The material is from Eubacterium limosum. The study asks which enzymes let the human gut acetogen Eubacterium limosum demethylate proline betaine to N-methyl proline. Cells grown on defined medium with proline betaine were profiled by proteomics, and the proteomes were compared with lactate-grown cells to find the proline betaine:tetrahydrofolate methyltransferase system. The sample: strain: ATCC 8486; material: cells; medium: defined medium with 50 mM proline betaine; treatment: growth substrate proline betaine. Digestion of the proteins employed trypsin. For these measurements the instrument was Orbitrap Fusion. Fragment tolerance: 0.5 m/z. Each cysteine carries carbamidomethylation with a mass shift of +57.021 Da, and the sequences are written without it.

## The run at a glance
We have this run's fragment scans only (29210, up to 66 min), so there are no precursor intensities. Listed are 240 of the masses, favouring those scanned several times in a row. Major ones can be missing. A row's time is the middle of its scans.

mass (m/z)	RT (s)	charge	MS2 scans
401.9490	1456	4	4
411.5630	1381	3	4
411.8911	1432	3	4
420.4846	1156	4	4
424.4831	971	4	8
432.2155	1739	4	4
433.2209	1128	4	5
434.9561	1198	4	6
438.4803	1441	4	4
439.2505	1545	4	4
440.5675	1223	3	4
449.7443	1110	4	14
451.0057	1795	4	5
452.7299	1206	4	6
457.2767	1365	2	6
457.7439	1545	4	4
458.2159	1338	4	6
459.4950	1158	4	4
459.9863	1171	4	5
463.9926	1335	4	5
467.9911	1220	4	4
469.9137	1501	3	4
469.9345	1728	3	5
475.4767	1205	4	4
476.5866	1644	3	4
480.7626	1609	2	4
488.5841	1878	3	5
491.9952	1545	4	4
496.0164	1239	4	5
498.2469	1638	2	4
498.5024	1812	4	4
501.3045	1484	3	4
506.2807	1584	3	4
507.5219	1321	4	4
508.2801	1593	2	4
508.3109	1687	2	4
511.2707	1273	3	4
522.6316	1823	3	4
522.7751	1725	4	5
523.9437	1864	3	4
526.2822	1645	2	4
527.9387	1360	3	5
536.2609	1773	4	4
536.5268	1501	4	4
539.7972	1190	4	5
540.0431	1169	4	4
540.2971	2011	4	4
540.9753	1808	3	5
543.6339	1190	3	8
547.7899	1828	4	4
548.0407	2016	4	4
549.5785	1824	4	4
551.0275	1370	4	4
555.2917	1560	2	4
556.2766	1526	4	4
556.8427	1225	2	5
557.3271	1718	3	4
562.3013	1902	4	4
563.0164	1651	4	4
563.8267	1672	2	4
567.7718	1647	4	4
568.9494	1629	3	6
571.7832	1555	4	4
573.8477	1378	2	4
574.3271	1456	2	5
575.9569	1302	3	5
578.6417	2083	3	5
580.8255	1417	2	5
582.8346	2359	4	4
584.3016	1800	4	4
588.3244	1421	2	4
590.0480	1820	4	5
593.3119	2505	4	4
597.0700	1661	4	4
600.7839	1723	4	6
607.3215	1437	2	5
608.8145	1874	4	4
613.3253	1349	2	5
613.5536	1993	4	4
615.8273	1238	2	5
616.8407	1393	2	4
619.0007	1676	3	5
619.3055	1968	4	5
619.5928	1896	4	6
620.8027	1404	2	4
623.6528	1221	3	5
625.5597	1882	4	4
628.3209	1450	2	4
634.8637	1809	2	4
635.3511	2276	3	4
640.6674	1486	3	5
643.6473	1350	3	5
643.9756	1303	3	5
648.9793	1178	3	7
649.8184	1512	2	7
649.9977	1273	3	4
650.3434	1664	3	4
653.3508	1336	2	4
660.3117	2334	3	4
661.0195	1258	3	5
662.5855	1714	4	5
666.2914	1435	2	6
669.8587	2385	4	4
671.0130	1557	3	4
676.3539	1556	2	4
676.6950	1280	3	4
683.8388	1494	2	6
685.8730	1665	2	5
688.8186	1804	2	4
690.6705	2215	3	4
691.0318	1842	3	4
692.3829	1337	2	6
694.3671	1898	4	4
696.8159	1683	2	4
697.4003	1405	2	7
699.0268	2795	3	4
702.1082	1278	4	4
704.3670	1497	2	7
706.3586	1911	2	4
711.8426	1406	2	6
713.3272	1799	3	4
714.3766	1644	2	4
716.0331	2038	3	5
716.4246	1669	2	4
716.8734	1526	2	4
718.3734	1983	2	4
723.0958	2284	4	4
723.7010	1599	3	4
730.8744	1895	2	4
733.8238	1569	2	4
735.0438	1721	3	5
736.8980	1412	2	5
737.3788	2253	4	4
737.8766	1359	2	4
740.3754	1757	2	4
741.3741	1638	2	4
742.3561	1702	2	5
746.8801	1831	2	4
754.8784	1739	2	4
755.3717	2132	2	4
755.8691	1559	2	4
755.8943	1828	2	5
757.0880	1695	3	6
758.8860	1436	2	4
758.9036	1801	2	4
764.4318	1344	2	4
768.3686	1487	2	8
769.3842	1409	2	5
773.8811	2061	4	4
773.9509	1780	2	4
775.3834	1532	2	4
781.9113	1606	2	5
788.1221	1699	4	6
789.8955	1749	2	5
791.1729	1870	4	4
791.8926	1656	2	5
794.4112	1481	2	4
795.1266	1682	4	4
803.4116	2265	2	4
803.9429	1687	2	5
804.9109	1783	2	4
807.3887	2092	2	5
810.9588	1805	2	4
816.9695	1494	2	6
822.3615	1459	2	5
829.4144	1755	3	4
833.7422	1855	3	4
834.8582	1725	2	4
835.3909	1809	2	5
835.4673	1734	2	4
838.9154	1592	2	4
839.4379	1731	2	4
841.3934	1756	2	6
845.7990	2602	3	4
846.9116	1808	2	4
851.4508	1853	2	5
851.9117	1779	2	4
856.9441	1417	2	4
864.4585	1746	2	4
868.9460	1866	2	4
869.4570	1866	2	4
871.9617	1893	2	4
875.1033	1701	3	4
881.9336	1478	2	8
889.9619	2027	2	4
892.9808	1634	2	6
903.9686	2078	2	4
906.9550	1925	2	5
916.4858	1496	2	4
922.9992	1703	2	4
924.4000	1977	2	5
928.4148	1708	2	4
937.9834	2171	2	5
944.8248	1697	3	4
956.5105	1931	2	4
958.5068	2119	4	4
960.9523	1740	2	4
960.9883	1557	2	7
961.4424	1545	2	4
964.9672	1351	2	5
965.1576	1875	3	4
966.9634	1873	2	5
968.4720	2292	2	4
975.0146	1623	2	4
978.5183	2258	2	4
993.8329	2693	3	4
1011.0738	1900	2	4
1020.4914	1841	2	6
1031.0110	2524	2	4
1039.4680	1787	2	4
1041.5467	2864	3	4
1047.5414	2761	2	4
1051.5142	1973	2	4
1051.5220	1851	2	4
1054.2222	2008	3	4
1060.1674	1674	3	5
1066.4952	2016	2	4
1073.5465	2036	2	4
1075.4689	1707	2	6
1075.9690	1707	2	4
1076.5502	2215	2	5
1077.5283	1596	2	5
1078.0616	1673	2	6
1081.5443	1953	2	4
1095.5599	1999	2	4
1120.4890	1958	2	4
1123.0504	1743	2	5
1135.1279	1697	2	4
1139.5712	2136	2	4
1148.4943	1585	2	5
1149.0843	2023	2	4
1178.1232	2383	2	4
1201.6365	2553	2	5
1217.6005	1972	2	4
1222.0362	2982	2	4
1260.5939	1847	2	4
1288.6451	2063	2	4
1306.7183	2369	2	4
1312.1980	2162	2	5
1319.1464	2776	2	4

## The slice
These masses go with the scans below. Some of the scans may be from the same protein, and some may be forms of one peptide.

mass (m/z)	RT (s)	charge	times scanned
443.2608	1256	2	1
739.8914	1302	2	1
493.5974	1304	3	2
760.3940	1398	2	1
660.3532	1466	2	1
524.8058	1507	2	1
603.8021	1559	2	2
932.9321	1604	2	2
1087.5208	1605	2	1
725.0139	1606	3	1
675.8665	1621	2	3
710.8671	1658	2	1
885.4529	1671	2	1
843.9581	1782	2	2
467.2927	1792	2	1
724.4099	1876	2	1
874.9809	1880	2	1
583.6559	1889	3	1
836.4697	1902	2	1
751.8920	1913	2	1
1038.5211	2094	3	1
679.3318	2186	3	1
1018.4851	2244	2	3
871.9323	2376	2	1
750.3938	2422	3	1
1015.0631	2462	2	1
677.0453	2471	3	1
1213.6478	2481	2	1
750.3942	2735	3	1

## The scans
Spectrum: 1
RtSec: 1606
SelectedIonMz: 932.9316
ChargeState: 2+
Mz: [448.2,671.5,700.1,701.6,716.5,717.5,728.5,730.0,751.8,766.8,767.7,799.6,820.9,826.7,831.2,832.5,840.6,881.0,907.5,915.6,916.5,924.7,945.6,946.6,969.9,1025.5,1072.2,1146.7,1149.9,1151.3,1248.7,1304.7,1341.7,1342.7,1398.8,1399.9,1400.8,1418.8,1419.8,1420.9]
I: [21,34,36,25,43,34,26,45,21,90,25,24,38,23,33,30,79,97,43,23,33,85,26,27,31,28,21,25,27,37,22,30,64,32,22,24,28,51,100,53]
Candidates, best first:
#1 DAFINGTSLN[Deamidated]DPQSQEK, probability 0.75
Source protein: Uncharacterized protein (B2M23_14050, A0AAC9QVU2), if the peptide is right
Ion assignments:
mz,ion
716.5,y6+
766.8,y14++
946.6,y8+
1146.7,y10+
1304.7,y12+
1400.8,y13-H2O+
1418.8,y13+

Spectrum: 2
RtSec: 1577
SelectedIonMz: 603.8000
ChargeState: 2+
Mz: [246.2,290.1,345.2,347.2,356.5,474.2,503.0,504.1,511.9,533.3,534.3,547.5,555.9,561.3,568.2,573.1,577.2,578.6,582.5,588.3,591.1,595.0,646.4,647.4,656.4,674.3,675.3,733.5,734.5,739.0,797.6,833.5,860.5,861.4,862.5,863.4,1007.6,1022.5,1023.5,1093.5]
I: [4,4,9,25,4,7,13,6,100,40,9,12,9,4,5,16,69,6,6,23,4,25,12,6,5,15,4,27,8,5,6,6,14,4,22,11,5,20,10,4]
Candidates, best first:
#1 IACESLWTAR, probability 0.99
Source protein: Carbohydrate kinase (B2M23_01235, A0AAC9QR98)
Ion assignments:
mz,ion
246.2,y2+
345.2,b3+
347.2,y3+
474.2,b4+
503.0,y8-H2O++
511.9,y8++
533.3,y4+
534.3,y4+ M+1
547.5,y9++
561.3,b5+
595.0,p-H2O++
646.4,y5+
647.4,y5+ M+1
656.4,b6-H2O+
674.3,b6+
675.3,b6+ M+1
733.5,y6+
734.5,y6+ M+1
860.5,b7+
861.4,b7+ M+1
862.5,y7+
863.4,y7+ M+1
1022.5,y8+
1023.5,y8+ M+1
1093.5,y9+

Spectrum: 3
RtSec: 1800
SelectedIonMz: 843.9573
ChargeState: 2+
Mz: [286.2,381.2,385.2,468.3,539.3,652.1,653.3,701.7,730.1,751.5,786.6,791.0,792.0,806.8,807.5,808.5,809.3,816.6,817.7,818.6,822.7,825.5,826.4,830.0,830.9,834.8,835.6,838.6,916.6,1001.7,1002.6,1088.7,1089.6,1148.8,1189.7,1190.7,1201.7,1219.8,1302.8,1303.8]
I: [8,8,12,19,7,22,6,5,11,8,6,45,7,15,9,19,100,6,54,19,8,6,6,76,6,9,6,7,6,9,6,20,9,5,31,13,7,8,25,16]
Candidates, best first:
#1 DLGVITSYSVIASPHK, probability 0.99
Source protein: BMC domain-containing protein (B2M23_06205, A0A0U3FCA1)
Ion assignments:
mz,ion
286.2,b3+
381.2,y3+
385.2,b4+
468.3,y4+
539.3,y5+
652.1,y12++
701.7,y13++
730.1,y14++
751.5,y7+
786.6,y15++
834.8,p-H2O++
838.6,y8+
1001.7,y9+
1002.6,y9+ M+1
1088.7,y10+
1089.6,y10+ M+1
1148.8,b11+
1189.7,y11+
1190.7,y11+ M+1
1201.7,b12-H2O+
1219.8,b12+
1302.8,y12+
1303.8,y12+ M+1

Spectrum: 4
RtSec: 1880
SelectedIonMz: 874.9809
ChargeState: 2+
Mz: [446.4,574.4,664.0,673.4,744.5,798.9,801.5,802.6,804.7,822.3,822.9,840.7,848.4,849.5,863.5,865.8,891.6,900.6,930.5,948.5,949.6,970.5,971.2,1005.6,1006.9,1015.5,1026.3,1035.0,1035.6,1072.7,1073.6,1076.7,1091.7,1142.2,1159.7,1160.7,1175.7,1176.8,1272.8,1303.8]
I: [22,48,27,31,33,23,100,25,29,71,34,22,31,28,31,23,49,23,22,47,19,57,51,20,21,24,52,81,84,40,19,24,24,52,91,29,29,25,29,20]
Candidates, best first:
#1 YVTIISGDVGAVQASIR, probability 0.99
Source protein: BMC domain-containing protein (B2M23_06205, A0A0U3FCA1)
Ion assignments:
mz,ion
446.4,y4+
574.4,y5+
673.4,y6+
744.5,y7+
801.5,y8+
802.6,y8+ M+1
865.8,p-H2O++
900.6,y9+
930.5,b9-H2O+
948.5,b9+
949.6,b9+ M+1
1005.6,b10+
1015.5,y10+
1072.7,y11+
1073.6,y11+ M+1
1076.7,b11+
1159.7,y12+
1160.7,y12+ M+1
1175.7,b12+
1176.8,b12+ M+1
1272.8,y13+
1303.8,b13+

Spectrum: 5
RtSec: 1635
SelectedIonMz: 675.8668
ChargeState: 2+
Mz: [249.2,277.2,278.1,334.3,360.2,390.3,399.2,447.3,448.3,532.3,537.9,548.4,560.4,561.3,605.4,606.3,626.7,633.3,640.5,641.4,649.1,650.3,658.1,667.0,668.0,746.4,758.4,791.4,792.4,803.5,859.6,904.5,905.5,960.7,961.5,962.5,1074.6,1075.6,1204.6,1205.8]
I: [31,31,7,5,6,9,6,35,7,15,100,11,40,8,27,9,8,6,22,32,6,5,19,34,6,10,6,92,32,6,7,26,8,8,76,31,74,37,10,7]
Candidates, best first:
#1 YIIGIDAGTSNVK, probability 0.99
Source protein: Carbohydrate kinase (B2M23_01235, A0AAC9QR98)
Ion assignments:
mz,ion
249.2,a2+
277.2,b2+
360.2,y3+
390.3,b3+
447.3,y4+ or b4+
532.3,a5+
537.9,y11++
548.4,y5+
560.4,b5+
561.3,b5+ M+1
605.4,y6+
606.3,y6+ M+1
667.0,p-H2O++
746.4,b7+
791.4,y8+
792.4,y8+ M+1
803.5,b8+
904.5,y9+ or b9+
961.5,y10+
962.5,y10+ M+1
1074.6,y11+
1075.6,y11+ M+1
1204.6,b12+
1205.8,b12+ M+1

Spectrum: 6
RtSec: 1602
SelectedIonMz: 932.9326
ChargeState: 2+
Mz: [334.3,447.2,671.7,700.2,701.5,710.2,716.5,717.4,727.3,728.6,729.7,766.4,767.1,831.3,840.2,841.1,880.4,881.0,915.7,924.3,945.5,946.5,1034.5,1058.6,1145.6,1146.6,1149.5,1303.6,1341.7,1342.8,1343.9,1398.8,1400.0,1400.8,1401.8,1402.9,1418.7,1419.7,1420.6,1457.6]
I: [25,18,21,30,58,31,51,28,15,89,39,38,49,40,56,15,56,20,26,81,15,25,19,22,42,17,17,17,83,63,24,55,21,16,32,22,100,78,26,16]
Candidates, best first:
#1 DAFIN[Deamidated]GTSLNDPQSQEK, probability 0.98
Source protein: Uncharacterized protein (B2M23_14050, A0AAC9QVU2)
Ion assignments:
mz,ion
334.3,b3+
447.2,b4+
710.2,y13++
716.5,y6+
717.4,y6+ M+1
766.4,y14++
831.3,y7+
840.2,y15++
924.3,p-H2O++
945.5,y8+
1034.5,b10+
1058.6,y9+
1145.6,y10+
1146.6,y10+ M+1
1149.5,b11+
1303.6,y12+
1418.7,y13+
1419.7,y13+ M+1

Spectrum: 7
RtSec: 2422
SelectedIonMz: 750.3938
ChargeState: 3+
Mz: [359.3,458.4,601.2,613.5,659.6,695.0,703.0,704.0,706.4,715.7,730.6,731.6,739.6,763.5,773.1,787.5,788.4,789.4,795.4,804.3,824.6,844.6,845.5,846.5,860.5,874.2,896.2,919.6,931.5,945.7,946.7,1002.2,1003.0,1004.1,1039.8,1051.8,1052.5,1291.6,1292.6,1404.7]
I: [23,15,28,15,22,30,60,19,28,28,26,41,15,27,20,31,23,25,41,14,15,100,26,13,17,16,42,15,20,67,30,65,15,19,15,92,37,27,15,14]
Candidates, best first:
#1 GIAMEVSTAASCLIGGSNAVIVK selected as M+1, probability 0.90
Source protein: Acetyl-CoA decarbonylase/synthase complex subunit delta (acsD, A0AAC9QTQ6)
Ion assignments:
mz,ion
359.3,y3+
458.4,y4+
601.2,b6+
659.6,y13++
695.0,y14++
703.0,b14++
730.6,y7+ or y15++
731.6,b15++
787.5,y8+
789.4,b8+
824.6,y17++
844.6,y9+
845.5,y9+ M+1
860.5,b9+
874.2,y18++
896.2,b19++
931.5,b10+
945.7,b20++
1002.2,b21++
1004.1,y20++
1039.8,y21++
1051.8,b22++
1291.6,b13+
1292.6,b13+ M+1
1404.7,b14+

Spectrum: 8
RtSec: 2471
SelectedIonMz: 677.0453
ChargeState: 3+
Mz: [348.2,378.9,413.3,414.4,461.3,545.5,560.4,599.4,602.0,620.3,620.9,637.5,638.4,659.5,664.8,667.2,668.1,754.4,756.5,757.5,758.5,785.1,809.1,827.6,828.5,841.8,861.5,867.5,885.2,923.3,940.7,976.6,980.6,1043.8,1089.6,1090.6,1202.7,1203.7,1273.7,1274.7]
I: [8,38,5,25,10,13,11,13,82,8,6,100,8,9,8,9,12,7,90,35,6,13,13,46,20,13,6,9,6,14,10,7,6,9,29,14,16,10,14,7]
Candidates, best first:
#1 ALDLGEYVDLIAPVVISNK, probability 0.99
Source protein: Carbohydrate kinase (B2M23_01235, A0AAC9QR98)
Ion assignments:
mz,ion
348.2,y3+
378.9,y7++
413.3,b4+
414.4,y8++
461.3,y4+
545.5,b10++
560.4,y5+
599.4,b6+
602.0,b11++
637.5,b12++
659.5,y6+
756.5,y7+
757.5,y7+ M+1
785.1,b15++
809.1,y15++
827.6,y8+
828.5,y8+ M+1
841.8,b16++
861.5,b8+
885.2,b17++
923.3,y17++
940.7,y9+
976.6,b9+
1089.6,b10+
1090.6,b10+ M+1
1202.7,b11+
1203.7,b11+ M+1
1273.7,b12+
1274.7,b12+ M+1

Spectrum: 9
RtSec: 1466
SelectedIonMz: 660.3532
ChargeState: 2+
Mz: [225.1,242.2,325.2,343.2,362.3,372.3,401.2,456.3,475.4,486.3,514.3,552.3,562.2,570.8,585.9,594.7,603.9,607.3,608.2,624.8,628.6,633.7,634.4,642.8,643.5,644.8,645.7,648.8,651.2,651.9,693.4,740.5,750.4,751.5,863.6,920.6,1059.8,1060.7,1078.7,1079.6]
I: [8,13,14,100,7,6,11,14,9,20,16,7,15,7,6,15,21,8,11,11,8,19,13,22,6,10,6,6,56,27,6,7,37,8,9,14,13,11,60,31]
Candidates, best first:
#1 IQGTGLGMSISQK, probability 0.99
Source protein: Stage 0 sporulation protein A homolog (PTZ04_00150, A0ABT5UL79)
Ion assignments:
mz,ion
225.1,b2-NH3+
242.2,b2+
362.3,y3+
372.3,a4+
475.4,y4+
552.3,b6-H2O+
562.2,y5+
603.9,y12++
651.2,p-H2O++
693.4,y6+
740.5,b8-H2O+
750.4,y7+
751.5,y7+ M+1
863.6,y8+
920.6,y9+
1078.7,y11+
1079.6,y11+ M+1

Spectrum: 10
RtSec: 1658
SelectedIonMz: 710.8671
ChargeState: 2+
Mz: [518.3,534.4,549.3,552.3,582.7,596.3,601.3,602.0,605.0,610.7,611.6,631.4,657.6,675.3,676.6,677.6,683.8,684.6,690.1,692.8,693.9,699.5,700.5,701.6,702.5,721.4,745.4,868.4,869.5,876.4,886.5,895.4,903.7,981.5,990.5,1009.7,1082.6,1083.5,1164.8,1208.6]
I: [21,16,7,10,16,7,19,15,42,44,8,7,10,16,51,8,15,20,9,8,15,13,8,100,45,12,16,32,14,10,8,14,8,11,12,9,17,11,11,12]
Candidates, best first:
#1 VIFANMNINEQK, probability 0.99
Source protein: Stage 0 sporulation protein A homolog (PTZ04_00150, A0ABT5UL79)
Ion assignments:
mz,ion
518.3,y4+
605.0,y10++
631.4,y5+
676.6,b6+
677.6,b6+ M+1
701.6,p-H2O++
745.4,y6+
876.4,y7+
886.5,b8-NH3+
903.7,b8+
990.5,y8+
1208.6,y10+

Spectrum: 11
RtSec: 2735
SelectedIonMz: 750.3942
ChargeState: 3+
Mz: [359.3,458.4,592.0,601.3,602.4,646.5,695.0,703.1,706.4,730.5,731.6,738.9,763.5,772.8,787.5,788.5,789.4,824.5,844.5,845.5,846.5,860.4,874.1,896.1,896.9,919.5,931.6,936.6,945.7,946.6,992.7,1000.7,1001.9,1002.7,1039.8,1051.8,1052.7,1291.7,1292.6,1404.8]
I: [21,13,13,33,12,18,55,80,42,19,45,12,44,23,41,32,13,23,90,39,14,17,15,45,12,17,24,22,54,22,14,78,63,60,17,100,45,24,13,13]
Candidates, best first:
#1 GIAMEVSTAASCLIGGSNAVIVK selected as M+1, probability 0.90
Source protein: Acetyl-CoA decarbonylase/synthase complex subunit delta (acsD, A0AAC9QTQ6)
Ion assignments:
mz,ion
359.3,y3+
458.4,y4+
601.3,b6+
602.4,b6+ M+1
646.5,b13++
695.0,y14++
703.1,b14++
730.5,y7+ or y15++
731.6,b15++
787.5,y8+
824.5,y17++
844.5,y9+
845.5,y9+ M+1
860.4,b9+
874.1,y18++
896.1,b19++
931.6,b10+
936.6,b20-H2O++
945.7,b20++
1039.8,y21++
1051.8,b22++
1291.7,b13+
1292.6,b13+ M+1
1404.8,b14+

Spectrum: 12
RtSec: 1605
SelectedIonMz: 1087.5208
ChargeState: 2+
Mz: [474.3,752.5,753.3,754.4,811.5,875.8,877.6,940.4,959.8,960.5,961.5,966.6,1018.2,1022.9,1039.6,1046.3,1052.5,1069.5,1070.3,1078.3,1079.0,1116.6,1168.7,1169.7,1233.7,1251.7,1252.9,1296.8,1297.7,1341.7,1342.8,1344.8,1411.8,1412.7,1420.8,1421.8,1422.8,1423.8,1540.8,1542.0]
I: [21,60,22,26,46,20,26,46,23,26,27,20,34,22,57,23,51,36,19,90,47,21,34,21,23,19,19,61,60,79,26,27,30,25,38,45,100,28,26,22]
Candidates, best first:
#1 ELYQVEDKEVESSYIGER selected as M+1, probability 0.99
Source protein: Transcriptional repressor NrdR (nrdR, A0A0U3FXB8)
Ion assignments:
mz,ion
474.3,y4+
811.5,y7+
877.6,b7+
940.4,y8+
1022.9,y17++
1039.6,y9+
1078.3,p-H2O++
1079.0,p-NH3++
1116.6,b9-H2O+
1168.7,y10+
1169.7,y10+ M+1
1233.7,b10+
1296.8,y11+
1297.7,y11+ M+1
1344.8,b11-H2O+
1411.8,y12+
1412.7,y12+ M+1
1540.8,y13+
1542.0,y13+ M+1

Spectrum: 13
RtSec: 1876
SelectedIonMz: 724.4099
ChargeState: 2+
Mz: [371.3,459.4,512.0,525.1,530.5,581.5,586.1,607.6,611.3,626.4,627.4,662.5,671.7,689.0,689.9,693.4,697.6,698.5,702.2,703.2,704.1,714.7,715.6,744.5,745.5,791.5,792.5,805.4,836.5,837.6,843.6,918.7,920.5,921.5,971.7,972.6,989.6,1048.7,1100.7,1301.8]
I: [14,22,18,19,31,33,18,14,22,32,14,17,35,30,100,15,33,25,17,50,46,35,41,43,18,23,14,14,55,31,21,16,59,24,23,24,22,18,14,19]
Candidates, best first:
#1 AYLEQVTLAQALK, probability 0.99
Source protein: 1-deoxy-D-xylulose 5-phosphate reductoisomerase (dxr, A0AAC9W466)
Ion assignments:
mz,ion
459.4,y4+
530.5,y5+
607.6,y11++
689.0,y12++
715.6,p-H2O++
744.5,y7+
745.5,y7+ M+1
805.4,b7+
843.6,y8+
918.7,b8+
971.7,y9+
972.6,b9-NH3+
989.6,b9+
1100.7,y10+
1301.8,b12+

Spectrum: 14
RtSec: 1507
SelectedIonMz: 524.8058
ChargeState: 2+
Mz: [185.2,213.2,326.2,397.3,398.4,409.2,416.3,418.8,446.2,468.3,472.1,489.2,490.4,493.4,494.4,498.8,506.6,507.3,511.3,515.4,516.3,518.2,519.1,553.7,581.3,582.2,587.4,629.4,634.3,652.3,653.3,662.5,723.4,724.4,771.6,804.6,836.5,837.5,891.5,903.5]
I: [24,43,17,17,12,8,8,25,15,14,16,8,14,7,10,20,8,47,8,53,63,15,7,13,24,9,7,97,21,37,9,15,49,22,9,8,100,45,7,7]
Candidates, best first:
#1 VLLAAYEAAK, probability 0.90
Source protein: Stage 0 sporulation protein A homolog (PTZ04_00150, A0ABT5UL79)
Ion assignments:
mz,ion
185.2,a2+
213.2,b2+
326.2,b3+
397.3,b4+
418.8,y8++
468.3,b5+
515.4,p-H2O++
581.3,y5+
582.2,y5+ M+1
634.3,y6-H2O+
652.3,y6+
653.3,y6+ M+1
723.4,y7+
724.4,y7+ M+1
836.5,y8+
837.5,y8+ M+1

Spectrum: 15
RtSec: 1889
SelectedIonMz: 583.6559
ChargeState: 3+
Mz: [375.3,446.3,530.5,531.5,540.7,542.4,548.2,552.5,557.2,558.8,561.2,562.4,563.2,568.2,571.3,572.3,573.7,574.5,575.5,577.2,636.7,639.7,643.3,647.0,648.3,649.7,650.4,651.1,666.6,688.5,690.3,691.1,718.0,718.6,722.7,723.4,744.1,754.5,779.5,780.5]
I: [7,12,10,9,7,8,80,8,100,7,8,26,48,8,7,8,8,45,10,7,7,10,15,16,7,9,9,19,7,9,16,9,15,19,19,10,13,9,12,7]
Candidates, best first:
#1 YVTIISGDVGAVQASIR, probability 0.90
Source protein: BMC domain-containing protein (B2M23_06205, A0A0U3FCA1)
Ion assignments:
mz,ion
375.3,y3+
446.3,y4+
571.3,y12-H2O++
574.5,y5+
575.5,y5+ M+1
744.1,y15++

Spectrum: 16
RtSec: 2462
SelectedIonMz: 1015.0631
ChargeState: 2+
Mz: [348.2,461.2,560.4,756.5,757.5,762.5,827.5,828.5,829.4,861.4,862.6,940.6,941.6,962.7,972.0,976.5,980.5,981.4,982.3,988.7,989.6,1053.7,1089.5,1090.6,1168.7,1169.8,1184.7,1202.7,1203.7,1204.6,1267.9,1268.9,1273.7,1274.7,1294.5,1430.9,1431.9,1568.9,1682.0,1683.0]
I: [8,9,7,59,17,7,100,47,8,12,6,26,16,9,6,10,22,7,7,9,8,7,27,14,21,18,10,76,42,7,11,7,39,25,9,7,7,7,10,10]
The same neutral mass as scan 8, in a different charge state and at about the same time. Recurring here: scan 8's b11+, b12+, y3+, y4+, y5+, y7+, y8+ and y9+.
Candidates, best first:
#1 ALDLGEYVDLIAPVVISNK, probability 0.99
Source protein: Carbohydrate kinase (B2M23_01235, A0AAC9QR98)
Ion assignments:
mz,ion
348.2,y3+
461.2,y4+
560.4,y5+
756.5,y7+
757.5,y7+ M+1
762.5,b7+
827.5,y8+
828.5,y8+ M+1
861.4,b8+
862.6,b8+ M+1
940.6,y9+
941.6,y9+ M+1
976.5,b9+
1053.7,y10+
1089.5,b10+
1090.6,b10+ M+1
1168.7,y11+
1169.8,y11+ M+1
1184.7,b11-H2O+
1202.7,b11+
1203.7,b11+ M+1
1267.9,y12+
1268.9,y12+ M+1
1273.7,b12+
1274.7,b12+ M+1
1430.9,y13+
1431.9,y13+ M+1
1568.9,b15+
1682.0,b16+
1683.0,b16+ M+1

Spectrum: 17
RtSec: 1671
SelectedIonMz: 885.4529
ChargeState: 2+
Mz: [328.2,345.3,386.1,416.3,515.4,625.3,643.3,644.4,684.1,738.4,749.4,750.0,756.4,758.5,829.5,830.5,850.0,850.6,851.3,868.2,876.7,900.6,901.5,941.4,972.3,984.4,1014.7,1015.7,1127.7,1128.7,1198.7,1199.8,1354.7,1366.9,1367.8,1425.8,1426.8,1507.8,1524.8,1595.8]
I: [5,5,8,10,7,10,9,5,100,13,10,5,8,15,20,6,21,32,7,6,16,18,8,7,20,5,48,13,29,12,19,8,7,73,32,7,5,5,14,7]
Candidates, best first:
#1 AGGSMPAALNAANEVAVAR, probability 0.99
Source protein: 1-deoxy-D-xylulose 5-phosphate reductoisomerase (dxr, A0AAC9W466)
Ion assignments:
mz,ion
328.2,y3-NH3+
345.3,y3+
386.1,b5-H2O+
416.3,y4+
515.4,y5+
625.3,b8-H2O+
643.3,b8+
644.4,y6+
684.1,y14++
738.4,b9-H2O+
749.4,y15++
756.4,b9+
758.5,y7+
829.5,y8+
830.5,y8+ M+1
850.0,y18++
876.7,p-H2O++
900.6,y9+
901.5,y9+ M+1
941.4,b11+
1014.7,y10+
1015.7,y10+ M+1
1127.7,y11+
1128.7,y11+ M+1
1198.7,y12+
1199.8,y12+ M+1
1354.7,b15+
1366.9,y14+
1367.8,y14+ M+1
1425.8,b16+
1426.8,b16+ M+1
1507.8,b17-NH3+
1524.8,b17+
1595.8,b18+

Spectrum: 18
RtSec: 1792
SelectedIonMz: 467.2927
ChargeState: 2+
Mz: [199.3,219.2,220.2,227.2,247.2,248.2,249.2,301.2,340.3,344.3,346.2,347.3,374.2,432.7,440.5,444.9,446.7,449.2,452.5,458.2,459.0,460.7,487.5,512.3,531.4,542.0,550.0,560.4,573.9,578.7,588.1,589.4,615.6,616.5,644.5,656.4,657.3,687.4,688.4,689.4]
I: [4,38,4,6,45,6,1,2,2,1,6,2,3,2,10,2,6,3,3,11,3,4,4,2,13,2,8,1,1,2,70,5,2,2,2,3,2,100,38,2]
Candidates, best first:
#1 FVVTLNLK, probability 0.99
Source protein: Stage 0 sporulation protein A homolog (PTZ04_00150, A0ABT5UL79)
Ion assignments:
mz,ion
219.2,a2+
247.2,b2+
346.2,b3+
374.2,y3+
458.2,p-H2O++
487.5,y4+
656.4,b6-H2O+
687.4,y6+
688.4,y6+ M+1

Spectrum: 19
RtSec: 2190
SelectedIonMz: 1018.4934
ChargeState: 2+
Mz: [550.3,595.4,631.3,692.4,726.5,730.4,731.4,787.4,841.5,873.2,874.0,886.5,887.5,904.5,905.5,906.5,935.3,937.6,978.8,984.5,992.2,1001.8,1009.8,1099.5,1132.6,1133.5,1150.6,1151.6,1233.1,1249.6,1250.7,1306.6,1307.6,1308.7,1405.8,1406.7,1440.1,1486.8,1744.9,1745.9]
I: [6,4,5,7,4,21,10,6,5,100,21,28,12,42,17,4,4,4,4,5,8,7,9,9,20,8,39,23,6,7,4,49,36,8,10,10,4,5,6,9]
Candidates, best first:
#1 YQPELVGVMDPDAAFDLR, probability 0.90
Source protein: 1-deoxy-D-xylulose 5-phosphate reductoisomerase (dxr, A0AAC9W466)
Ion assignments:
mz,ion
550.3,y4+
631.3,b5+
692.4,y6+
730.4,b6+
731.4,b6+ M+1
787.4,b7+
873.2,y16++
886.5,b8+
904.5,y8+
905.5,y8+ M+1
1009.8,p-H2O++
1132.6,b10+
1150.6,y10+
1151.6,y10+ M+1
1249.6,y11+
1250.7,y11+ M+1
1306.6,y12+
1307.6,y12+ M+1
1405.8,y13+
1406.7,y13+ M+1
1486.8,b14+
1744.9,y16+

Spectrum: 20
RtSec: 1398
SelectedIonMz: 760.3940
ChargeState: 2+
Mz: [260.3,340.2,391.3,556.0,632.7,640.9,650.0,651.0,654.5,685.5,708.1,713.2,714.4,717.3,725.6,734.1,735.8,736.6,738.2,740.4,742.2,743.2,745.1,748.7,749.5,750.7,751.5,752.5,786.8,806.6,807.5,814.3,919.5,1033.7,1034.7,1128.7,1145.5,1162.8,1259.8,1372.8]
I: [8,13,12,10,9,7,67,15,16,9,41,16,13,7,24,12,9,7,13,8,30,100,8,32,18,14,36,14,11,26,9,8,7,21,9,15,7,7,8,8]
Candidates, best first:
#1 GYHQNITNTVMLK selected as M+1, probability 0.99
Source protein: Stage 0 sporulation protein A homolog (PTZ04_00150, A0ABT5UL79)
Ion assignments:
mz,ion
260.3,y2+
340.2,b3-H2O+
391.3,y3+
640.9,y11-H2O++
650.0,y11++
713.2,b6+
806.6,y7+
807.5,y7+ M+1
814.3,b7+
919.5,y8+
1033.7,y9+
1034.7,y9+ M+1
1128.7,b10+
1259.8,b11+
1372.8,b12+

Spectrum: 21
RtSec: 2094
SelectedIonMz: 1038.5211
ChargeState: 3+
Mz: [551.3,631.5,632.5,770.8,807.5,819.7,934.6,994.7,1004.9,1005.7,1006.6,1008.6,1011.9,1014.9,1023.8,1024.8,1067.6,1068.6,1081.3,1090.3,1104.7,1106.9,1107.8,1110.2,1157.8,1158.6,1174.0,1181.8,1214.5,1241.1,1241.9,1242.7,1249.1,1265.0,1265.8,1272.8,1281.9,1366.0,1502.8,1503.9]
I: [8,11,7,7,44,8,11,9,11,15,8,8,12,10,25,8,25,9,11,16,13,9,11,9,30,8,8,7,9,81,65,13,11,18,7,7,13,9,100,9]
Candidates, best first:
#1 TTAPTITITSNNLFNENNVTNSDVSVAFK selected as M+1, probability 0.85
Source protein: Uncharacterized protein (B2M23_14050, A0AAC9QVU2)
Ion assignments:
mz,ion
551.3,y5+
819.7,y15++
1023.8,b19++
1067.6,y10+
1068.6,y10+ M+1
1106.9,y20++
1157.8,y21++
1214.5,y22++
1265.0,y23++
1272.8,b24-H2O++
1281.9,b24++

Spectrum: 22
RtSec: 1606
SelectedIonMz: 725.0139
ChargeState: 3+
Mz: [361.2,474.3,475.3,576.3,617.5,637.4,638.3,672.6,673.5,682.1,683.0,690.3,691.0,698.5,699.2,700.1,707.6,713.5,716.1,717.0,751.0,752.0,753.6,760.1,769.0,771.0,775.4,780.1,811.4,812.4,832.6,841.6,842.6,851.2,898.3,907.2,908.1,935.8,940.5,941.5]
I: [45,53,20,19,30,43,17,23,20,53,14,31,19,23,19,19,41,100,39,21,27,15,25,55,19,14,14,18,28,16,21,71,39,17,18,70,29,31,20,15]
Candidates, best first:
#1 ELYQVEDKEVESSYIGER, probability 0.90
Source protein: Transcriptional repressor NrdR (nrdR, A0A0U3FXB8)
Ion assignments:
mz,ion
361.2,y3+
474.3,y4+
475.3,y4+ M+1
617.5,b10++
637.4,y5+
638.3,y5+ M+1
682.1,b11++ or y17+++
769.0,b13++
771.0,y13++
811.4,y7+
812.4,y7+ M+1
907.2,b15++
935.8,b16++
940.5,y8+
941.5,y8+ M+1

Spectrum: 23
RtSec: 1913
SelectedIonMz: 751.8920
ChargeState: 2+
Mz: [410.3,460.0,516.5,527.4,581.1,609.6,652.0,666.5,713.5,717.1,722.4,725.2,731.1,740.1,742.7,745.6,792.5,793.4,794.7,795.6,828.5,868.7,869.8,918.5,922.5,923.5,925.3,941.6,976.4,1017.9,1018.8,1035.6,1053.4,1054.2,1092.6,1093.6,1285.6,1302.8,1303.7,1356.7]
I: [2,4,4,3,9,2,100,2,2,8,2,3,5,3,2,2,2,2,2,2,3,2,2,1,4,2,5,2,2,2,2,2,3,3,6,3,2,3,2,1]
Candidates, best first:
#1 SIPIGIEATDDMLK, probability 0.99
Source protein: BMC domain-containing protein (B2M23_06205, A0A0U3FCA1)
Ion assignments:
mz,ion
652.0,y12++
722.4,y6+
793.4,y7+
922.5,y8+
923.5,y8+ M+1
1092.6,y10+
1093.6,y10+ M+1
1302.8,y12+
1303.7,y12+ M+1
1356.7,b13+

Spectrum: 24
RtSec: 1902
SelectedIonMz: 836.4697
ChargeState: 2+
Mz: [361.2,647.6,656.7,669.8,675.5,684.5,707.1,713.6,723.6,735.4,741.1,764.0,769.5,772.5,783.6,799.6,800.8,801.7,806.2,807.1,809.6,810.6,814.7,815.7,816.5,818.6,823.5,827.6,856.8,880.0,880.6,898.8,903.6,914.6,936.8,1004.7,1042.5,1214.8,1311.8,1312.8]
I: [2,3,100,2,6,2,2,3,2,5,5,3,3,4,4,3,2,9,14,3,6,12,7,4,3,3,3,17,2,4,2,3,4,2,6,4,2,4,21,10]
Candidates, best first:
#1 TTGTPPLTGTQLMLLK, probability 0.90
Source protein: Carbohydrate kinase (B2M23_01235, A0AAC9QR98)
Ion assignments:
mz,ion
361.2,b4+
656.7,y12++
769.5,b8+
827.6,p-H2O++
903.6,y8+
1004.7,y9+
1214.8,y11+
1311.8,y12+
1312.8,y12+ M+1

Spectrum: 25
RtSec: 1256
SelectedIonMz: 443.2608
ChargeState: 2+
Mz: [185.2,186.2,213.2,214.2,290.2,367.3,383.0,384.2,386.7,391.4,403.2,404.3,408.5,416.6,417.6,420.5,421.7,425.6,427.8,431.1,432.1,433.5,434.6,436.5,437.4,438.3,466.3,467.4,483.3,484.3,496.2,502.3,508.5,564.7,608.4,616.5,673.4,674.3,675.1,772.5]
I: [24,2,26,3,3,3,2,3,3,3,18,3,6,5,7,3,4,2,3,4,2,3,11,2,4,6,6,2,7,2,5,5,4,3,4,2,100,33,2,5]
Candidates, best first:
#1 IVGNVIDR, probability 0.50
#2 IVGNVLDR, probability 0.50
I/L variants: identical fragment masses.
Source protein: Carbohydrate kinase (B2M23_01235, A0AAC9QR98)
Ion assignments, assuming the first:
mz,ion
185.2,a2+
213.2,b2+
290.2,y2+
367.3,b4-NH3+
384.2,b4+
386.7,y7++
403.2,y3+
404.3,y3+ M+1
434.6,p-H2O++
466.3,b5-NH3+
467.4,b5-NH3+ M+1
483.3,b5+
502.3,y4+
673.4,y6+
674.3,y6+ M+1
772.5,y7+

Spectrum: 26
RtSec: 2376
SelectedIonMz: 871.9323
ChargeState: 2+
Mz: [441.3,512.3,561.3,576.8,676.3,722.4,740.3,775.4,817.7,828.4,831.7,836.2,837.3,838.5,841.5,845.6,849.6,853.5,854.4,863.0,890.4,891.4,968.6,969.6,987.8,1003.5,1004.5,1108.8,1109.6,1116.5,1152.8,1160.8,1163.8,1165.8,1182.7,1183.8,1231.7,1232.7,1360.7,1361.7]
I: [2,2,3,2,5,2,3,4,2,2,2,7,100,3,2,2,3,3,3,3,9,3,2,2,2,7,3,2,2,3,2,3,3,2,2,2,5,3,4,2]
Candidates, best first:
#1 APTLEDILDVDEWAR, probability 0.99
Source protein: 1-deoxy-D-xylulose 5-phosphate reductoisomerase (dxr, A0AAC9W466)
Ion assignments:
mz,ion
512.3,b5+
561.3,y4+
676.3,y5+
722.4,b7-H2O+
775.4,y6+
853.5,b8+
863.0,p-H2O++
890.4,y7+
891.4,y7+ M+1
968.6,b9+
1003.5,y8+
1004.5,y8+ M+1
1116.5,y9+
1182.7,b11+
1231.7,y10+
1232.7,y10+ M+1
1360.7,y11+
1361.7,y11+ M+1

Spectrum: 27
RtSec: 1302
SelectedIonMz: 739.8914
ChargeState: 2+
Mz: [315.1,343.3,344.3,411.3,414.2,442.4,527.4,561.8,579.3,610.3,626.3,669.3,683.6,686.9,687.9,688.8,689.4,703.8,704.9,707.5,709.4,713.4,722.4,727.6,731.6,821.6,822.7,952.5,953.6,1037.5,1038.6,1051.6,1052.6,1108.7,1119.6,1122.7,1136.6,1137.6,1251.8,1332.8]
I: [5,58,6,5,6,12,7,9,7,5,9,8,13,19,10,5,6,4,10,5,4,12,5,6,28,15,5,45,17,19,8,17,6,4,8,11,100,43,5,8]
Candidates, best first:
#1 INEAVMNQHVPVK, probability 0.99
Source protein: 1-deoxy-D-xylulose 5-phosphate reductoisomerase (dxr, A0AAC9W466)
Ion assignments:
mz,ion
343.3,y3+
411.3,b4-NH3+
442.4,y4+
527.4,b5+
561.8,y10++
579.3,y5+
626.3,y11++
683.6,y12++
689.4,y6-H2O+
707.5,y6+
821.6,y7+
822.7,y7+ M+1
952.5,y8+
953.6,y8+ M+1
1037.5,b9+
1038.6,b9+ M+1
1051.6,y9+
1052.6,y9+ M+1
1108.7,a10+
1119.6,b10-NH3+
1122.7,y10+
1136.6,b10+
1137.6,b10+ M+1
1251.8,y11+
1332.8,b12+

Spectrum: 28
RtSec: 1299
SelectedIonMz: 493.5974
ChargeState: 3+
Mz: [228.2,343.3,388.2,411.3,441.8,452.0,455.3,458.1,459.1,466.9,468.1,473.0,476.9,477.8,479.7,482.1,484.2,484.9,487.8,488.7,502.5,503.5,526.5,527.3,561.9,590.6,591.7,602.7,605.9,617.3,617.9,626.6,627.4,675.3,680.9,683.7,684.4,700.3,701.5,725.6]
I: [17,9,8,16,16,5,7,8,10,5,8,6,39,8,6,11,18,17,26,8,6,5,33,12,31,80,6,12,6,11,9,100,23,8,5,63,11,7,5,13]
Same neutral mass as scan 27, in a different charge state and at about the same time. The peaks in common include scan 27's y3+, y10++, y11++ and y12++.
Candidates, best first:
#1 INEAVMNQHVPVK, probability 0.99
Source protein: 1-deoxy-D-xylulose 5-phosphate reductoisomerase (dxr, A0AAC9W466)
Ion assignments:
mz,ion
228.2,b2+
343.3,y3+
411.3,y7++
441.8,b8-H2O++
476.9,y8++
487.8,p-H2O+++
526.5,y9++
561.9,y10++
617.3,b11++ or y11-H2O++
626.6,y11++
683.7,y12++

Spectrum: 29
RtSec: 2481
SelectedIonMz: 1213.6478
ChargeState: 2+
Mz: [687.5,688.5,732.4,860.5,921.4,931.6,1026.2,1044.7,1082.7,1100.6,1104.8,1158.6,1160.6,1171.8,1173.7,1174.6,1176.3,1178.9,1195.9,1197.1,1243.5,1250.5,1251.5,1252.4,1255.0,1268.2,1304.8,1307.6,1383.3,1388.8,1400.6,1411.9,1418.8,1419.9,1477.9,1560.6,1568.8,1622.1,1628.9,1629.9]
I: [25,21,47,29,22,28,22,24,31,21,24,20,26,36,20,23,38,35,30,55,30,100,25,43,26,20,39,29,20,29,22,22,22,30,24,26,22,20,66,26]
Candidates, best first:
#1 LLLVEDNPLNMEIAQTILEEK selected as M+1, probability 0.90
Source protein: Stage 0 sporulation protein A homolog (PTZ04_00150, A0ABT5UL79)
Ion assignments:
mz,ion
732.4,y6+
860.5,y7+
931.6,y8+
1044.7,y9+
1173.7,y10+
1304.8,y11+
1418.8,y12+
1477.9,b13-NH3+
1628.9,y14+
1629.9,y14+ M+1

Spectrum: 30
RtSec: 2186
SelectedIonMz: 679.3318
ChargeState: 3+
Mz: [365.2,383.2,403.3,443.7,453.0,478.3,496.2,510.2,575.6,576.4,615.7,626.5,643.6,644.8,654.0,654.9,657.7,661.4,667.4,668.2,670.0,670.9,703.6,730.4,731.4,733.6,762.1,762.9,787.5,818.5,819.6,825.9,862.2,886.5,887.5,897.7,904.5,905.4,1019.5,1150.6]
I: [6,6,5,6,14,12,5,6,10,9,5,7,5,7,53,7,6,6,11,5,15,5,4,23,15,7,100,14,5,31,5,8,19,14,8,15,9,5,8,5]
The same neutral mass as scan 19, at another charge and at about the same time. The peaks in common include that scan's b6+, b7+, b8+, y8+ and y10+.
Candidates, best first:
#1 YQPELVGVMDPDAAFDLR, probability 0.90
Source protein: 1-deoxy-D-xylulose 5-phosphate reductoisomerase (dxr, A0AAC9W466)
Ion assignments:
mz,ion
403.3,y3+
453.0,y8++
510.2,y9++
575.6,y10++
644.8,y12-H2O++
654.0,y12++
703.6,y13++
730.4,b6+
787.5,b7+
886.5,b8+
887.5,b8+ M+1
904.5,y8+
905.4,y8+ M+1
1019.5,y9+
1150.6,y10+

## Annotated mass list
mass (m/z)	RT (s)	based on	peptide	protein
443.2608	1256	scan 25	IVGNVIDR (I or L uncertain)	Carbohydrate kinase (A0AAC9QR98)
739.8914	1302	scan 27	INEAVMNQHVPVK	dxr
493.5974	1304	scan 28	INEAVMNQHVPVK	dxr
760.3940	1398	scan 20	GYHQNITNTVMLK selected as M+1	Stage 0 sporulation protein A homolog (A0ABT5UL79)
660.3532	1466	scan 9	IQGTGLGMSISQK	Stage 0 sporulation protein A homolog (A0ABT5UL79)
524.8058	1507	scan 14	VLLAAYEAAK	Stage 0 sporulation protein A homolog (A0ABT5UL79)
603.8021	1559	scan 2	IACESLWTAR	Carbohydrate kinase (A0AAC9QR98)
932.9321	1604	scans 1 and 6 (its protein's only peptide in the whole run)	DAFIN[Deamidated]GTSLNDPQSQEK	Uncharacterized protein (A0AAC9QVU2) (rests on one peptide)
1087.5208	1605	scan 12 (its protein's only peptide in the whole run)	ELYQVEDKEVESSYIGER selected as M+1	nrdR (rests on one peptide)
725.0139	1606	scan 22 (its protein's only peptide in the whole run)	ELYQVEDKEVESSYIGER	nrdR (rests on one peptide)
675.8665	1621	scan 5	YIIGIDAGTSNVK	Carbohydrate kinase (A0AAC9QR98)
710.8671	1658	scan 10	VIFANMNINEQK	Stage 0 sporulation protein A homolog (A0ABT5UL79)
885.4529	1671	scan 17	AGGSMPAALNAANEVAVAR	dxr
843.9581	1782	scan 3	DLGVITSYSVIASPHK	BMC domain-containing protein (A0A0U3FCA1)
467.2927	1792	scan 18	FVVTLNLK	Stage 0 sporulation protein A homolog (A0ABT5UL79)
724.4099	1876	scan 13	AYLEQVTLAQALK	dxr
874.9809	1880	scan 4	YVTIISGDVGAVQASIR	BMC domain-containing protein (A0A0U3FCA1)
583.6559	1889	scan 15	YVTIISGDVGAVQASIR	BMC domain-containing protein (A0A0U3FCA1)
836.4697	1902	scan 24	TTGTPPLTGTQLMLLK	Carbohydrate kinase (A0AAC9QR98)
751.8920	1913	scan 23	SIPIGIEATDDMLK	BMC domain-containing protein (A0A0U3FCA1)
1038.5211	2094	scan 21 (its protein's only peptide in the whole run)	TTAPTITITSNNLFNENNVTNSDVSVAFK selected as M+1	Uncharacterized protein (A0AAC9QVU2) (rests on one peptide)
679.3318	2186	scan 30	YQPELVGVMDPDAAFDLR	dxr
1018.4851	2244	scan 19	YQPELVGVMDPDAAFDLR	dxr
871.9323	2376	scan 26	APTLEDILDVDEWAR	dxr
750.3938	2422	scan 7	GIAMEVSTAASCLIGGSNAVIVK selected as M+1	acsD
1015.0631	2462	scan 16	ALDLGEYVDLIAPVVISNK	Carbohydrate kinase (A0AAC9QR98)
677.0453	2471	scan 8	ALDLGEYVDLIAPVVISNK	Carbohydrate kinase (A0AAC9QR98)
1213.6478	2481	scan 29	LLLVEDNPLNMEIAQTILEEK selected as M+1	Stage 0 sporulation protein A homolog (A0ABT5UL79)
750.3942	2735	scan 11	GIAMEVSTAASCLIGGSNAVIVK selected as M+1	acsD

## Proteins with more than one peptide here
- Scans 2, 5, 8, 16, 24 and 25: 5 peptides of Carbohydrate kinase (B2M23_01235, A0AAC9QR98). These scans cover residues 3-15, 126-141, 198-224 and 487-496 of its 510 residues.
- Scans 3, 4, 15 and 23: 3 peptides of BMC domain-containing protein (B2M23_06205, A0A0U3FCA1). These scans cover residues 12-25, 42-58 and 160-175 of its 182 residues.
- Scans 6 and 21: 2 peptides of Uncharacterized protein (B2M23_14050, A0AAC9QVU2). These scans cover residues 52-80 and 86-102 of its 240 residues. Scan 1 may belong here too.
- Scans 9, 10, 14, 18, 20 and 29: 6 peptides of Stage 0 sporulation protein A homolog (PTZ04_00150, A0ABT5UL79). These scans cover residues 128-140, 512-523, 536-545, 740-752, 773-780 and 811-831 of its 933 residues.
- Scans 13, 17, 19, 26, 27, 28 and 30: 5 peptides of 1-deoxy-D-xylulose 5-phosphate reductoisomerase (dxr, A0AAC9W466). These scans cover residues 49-66, 186-198, 317-335 and 349-376 of its 382 residues.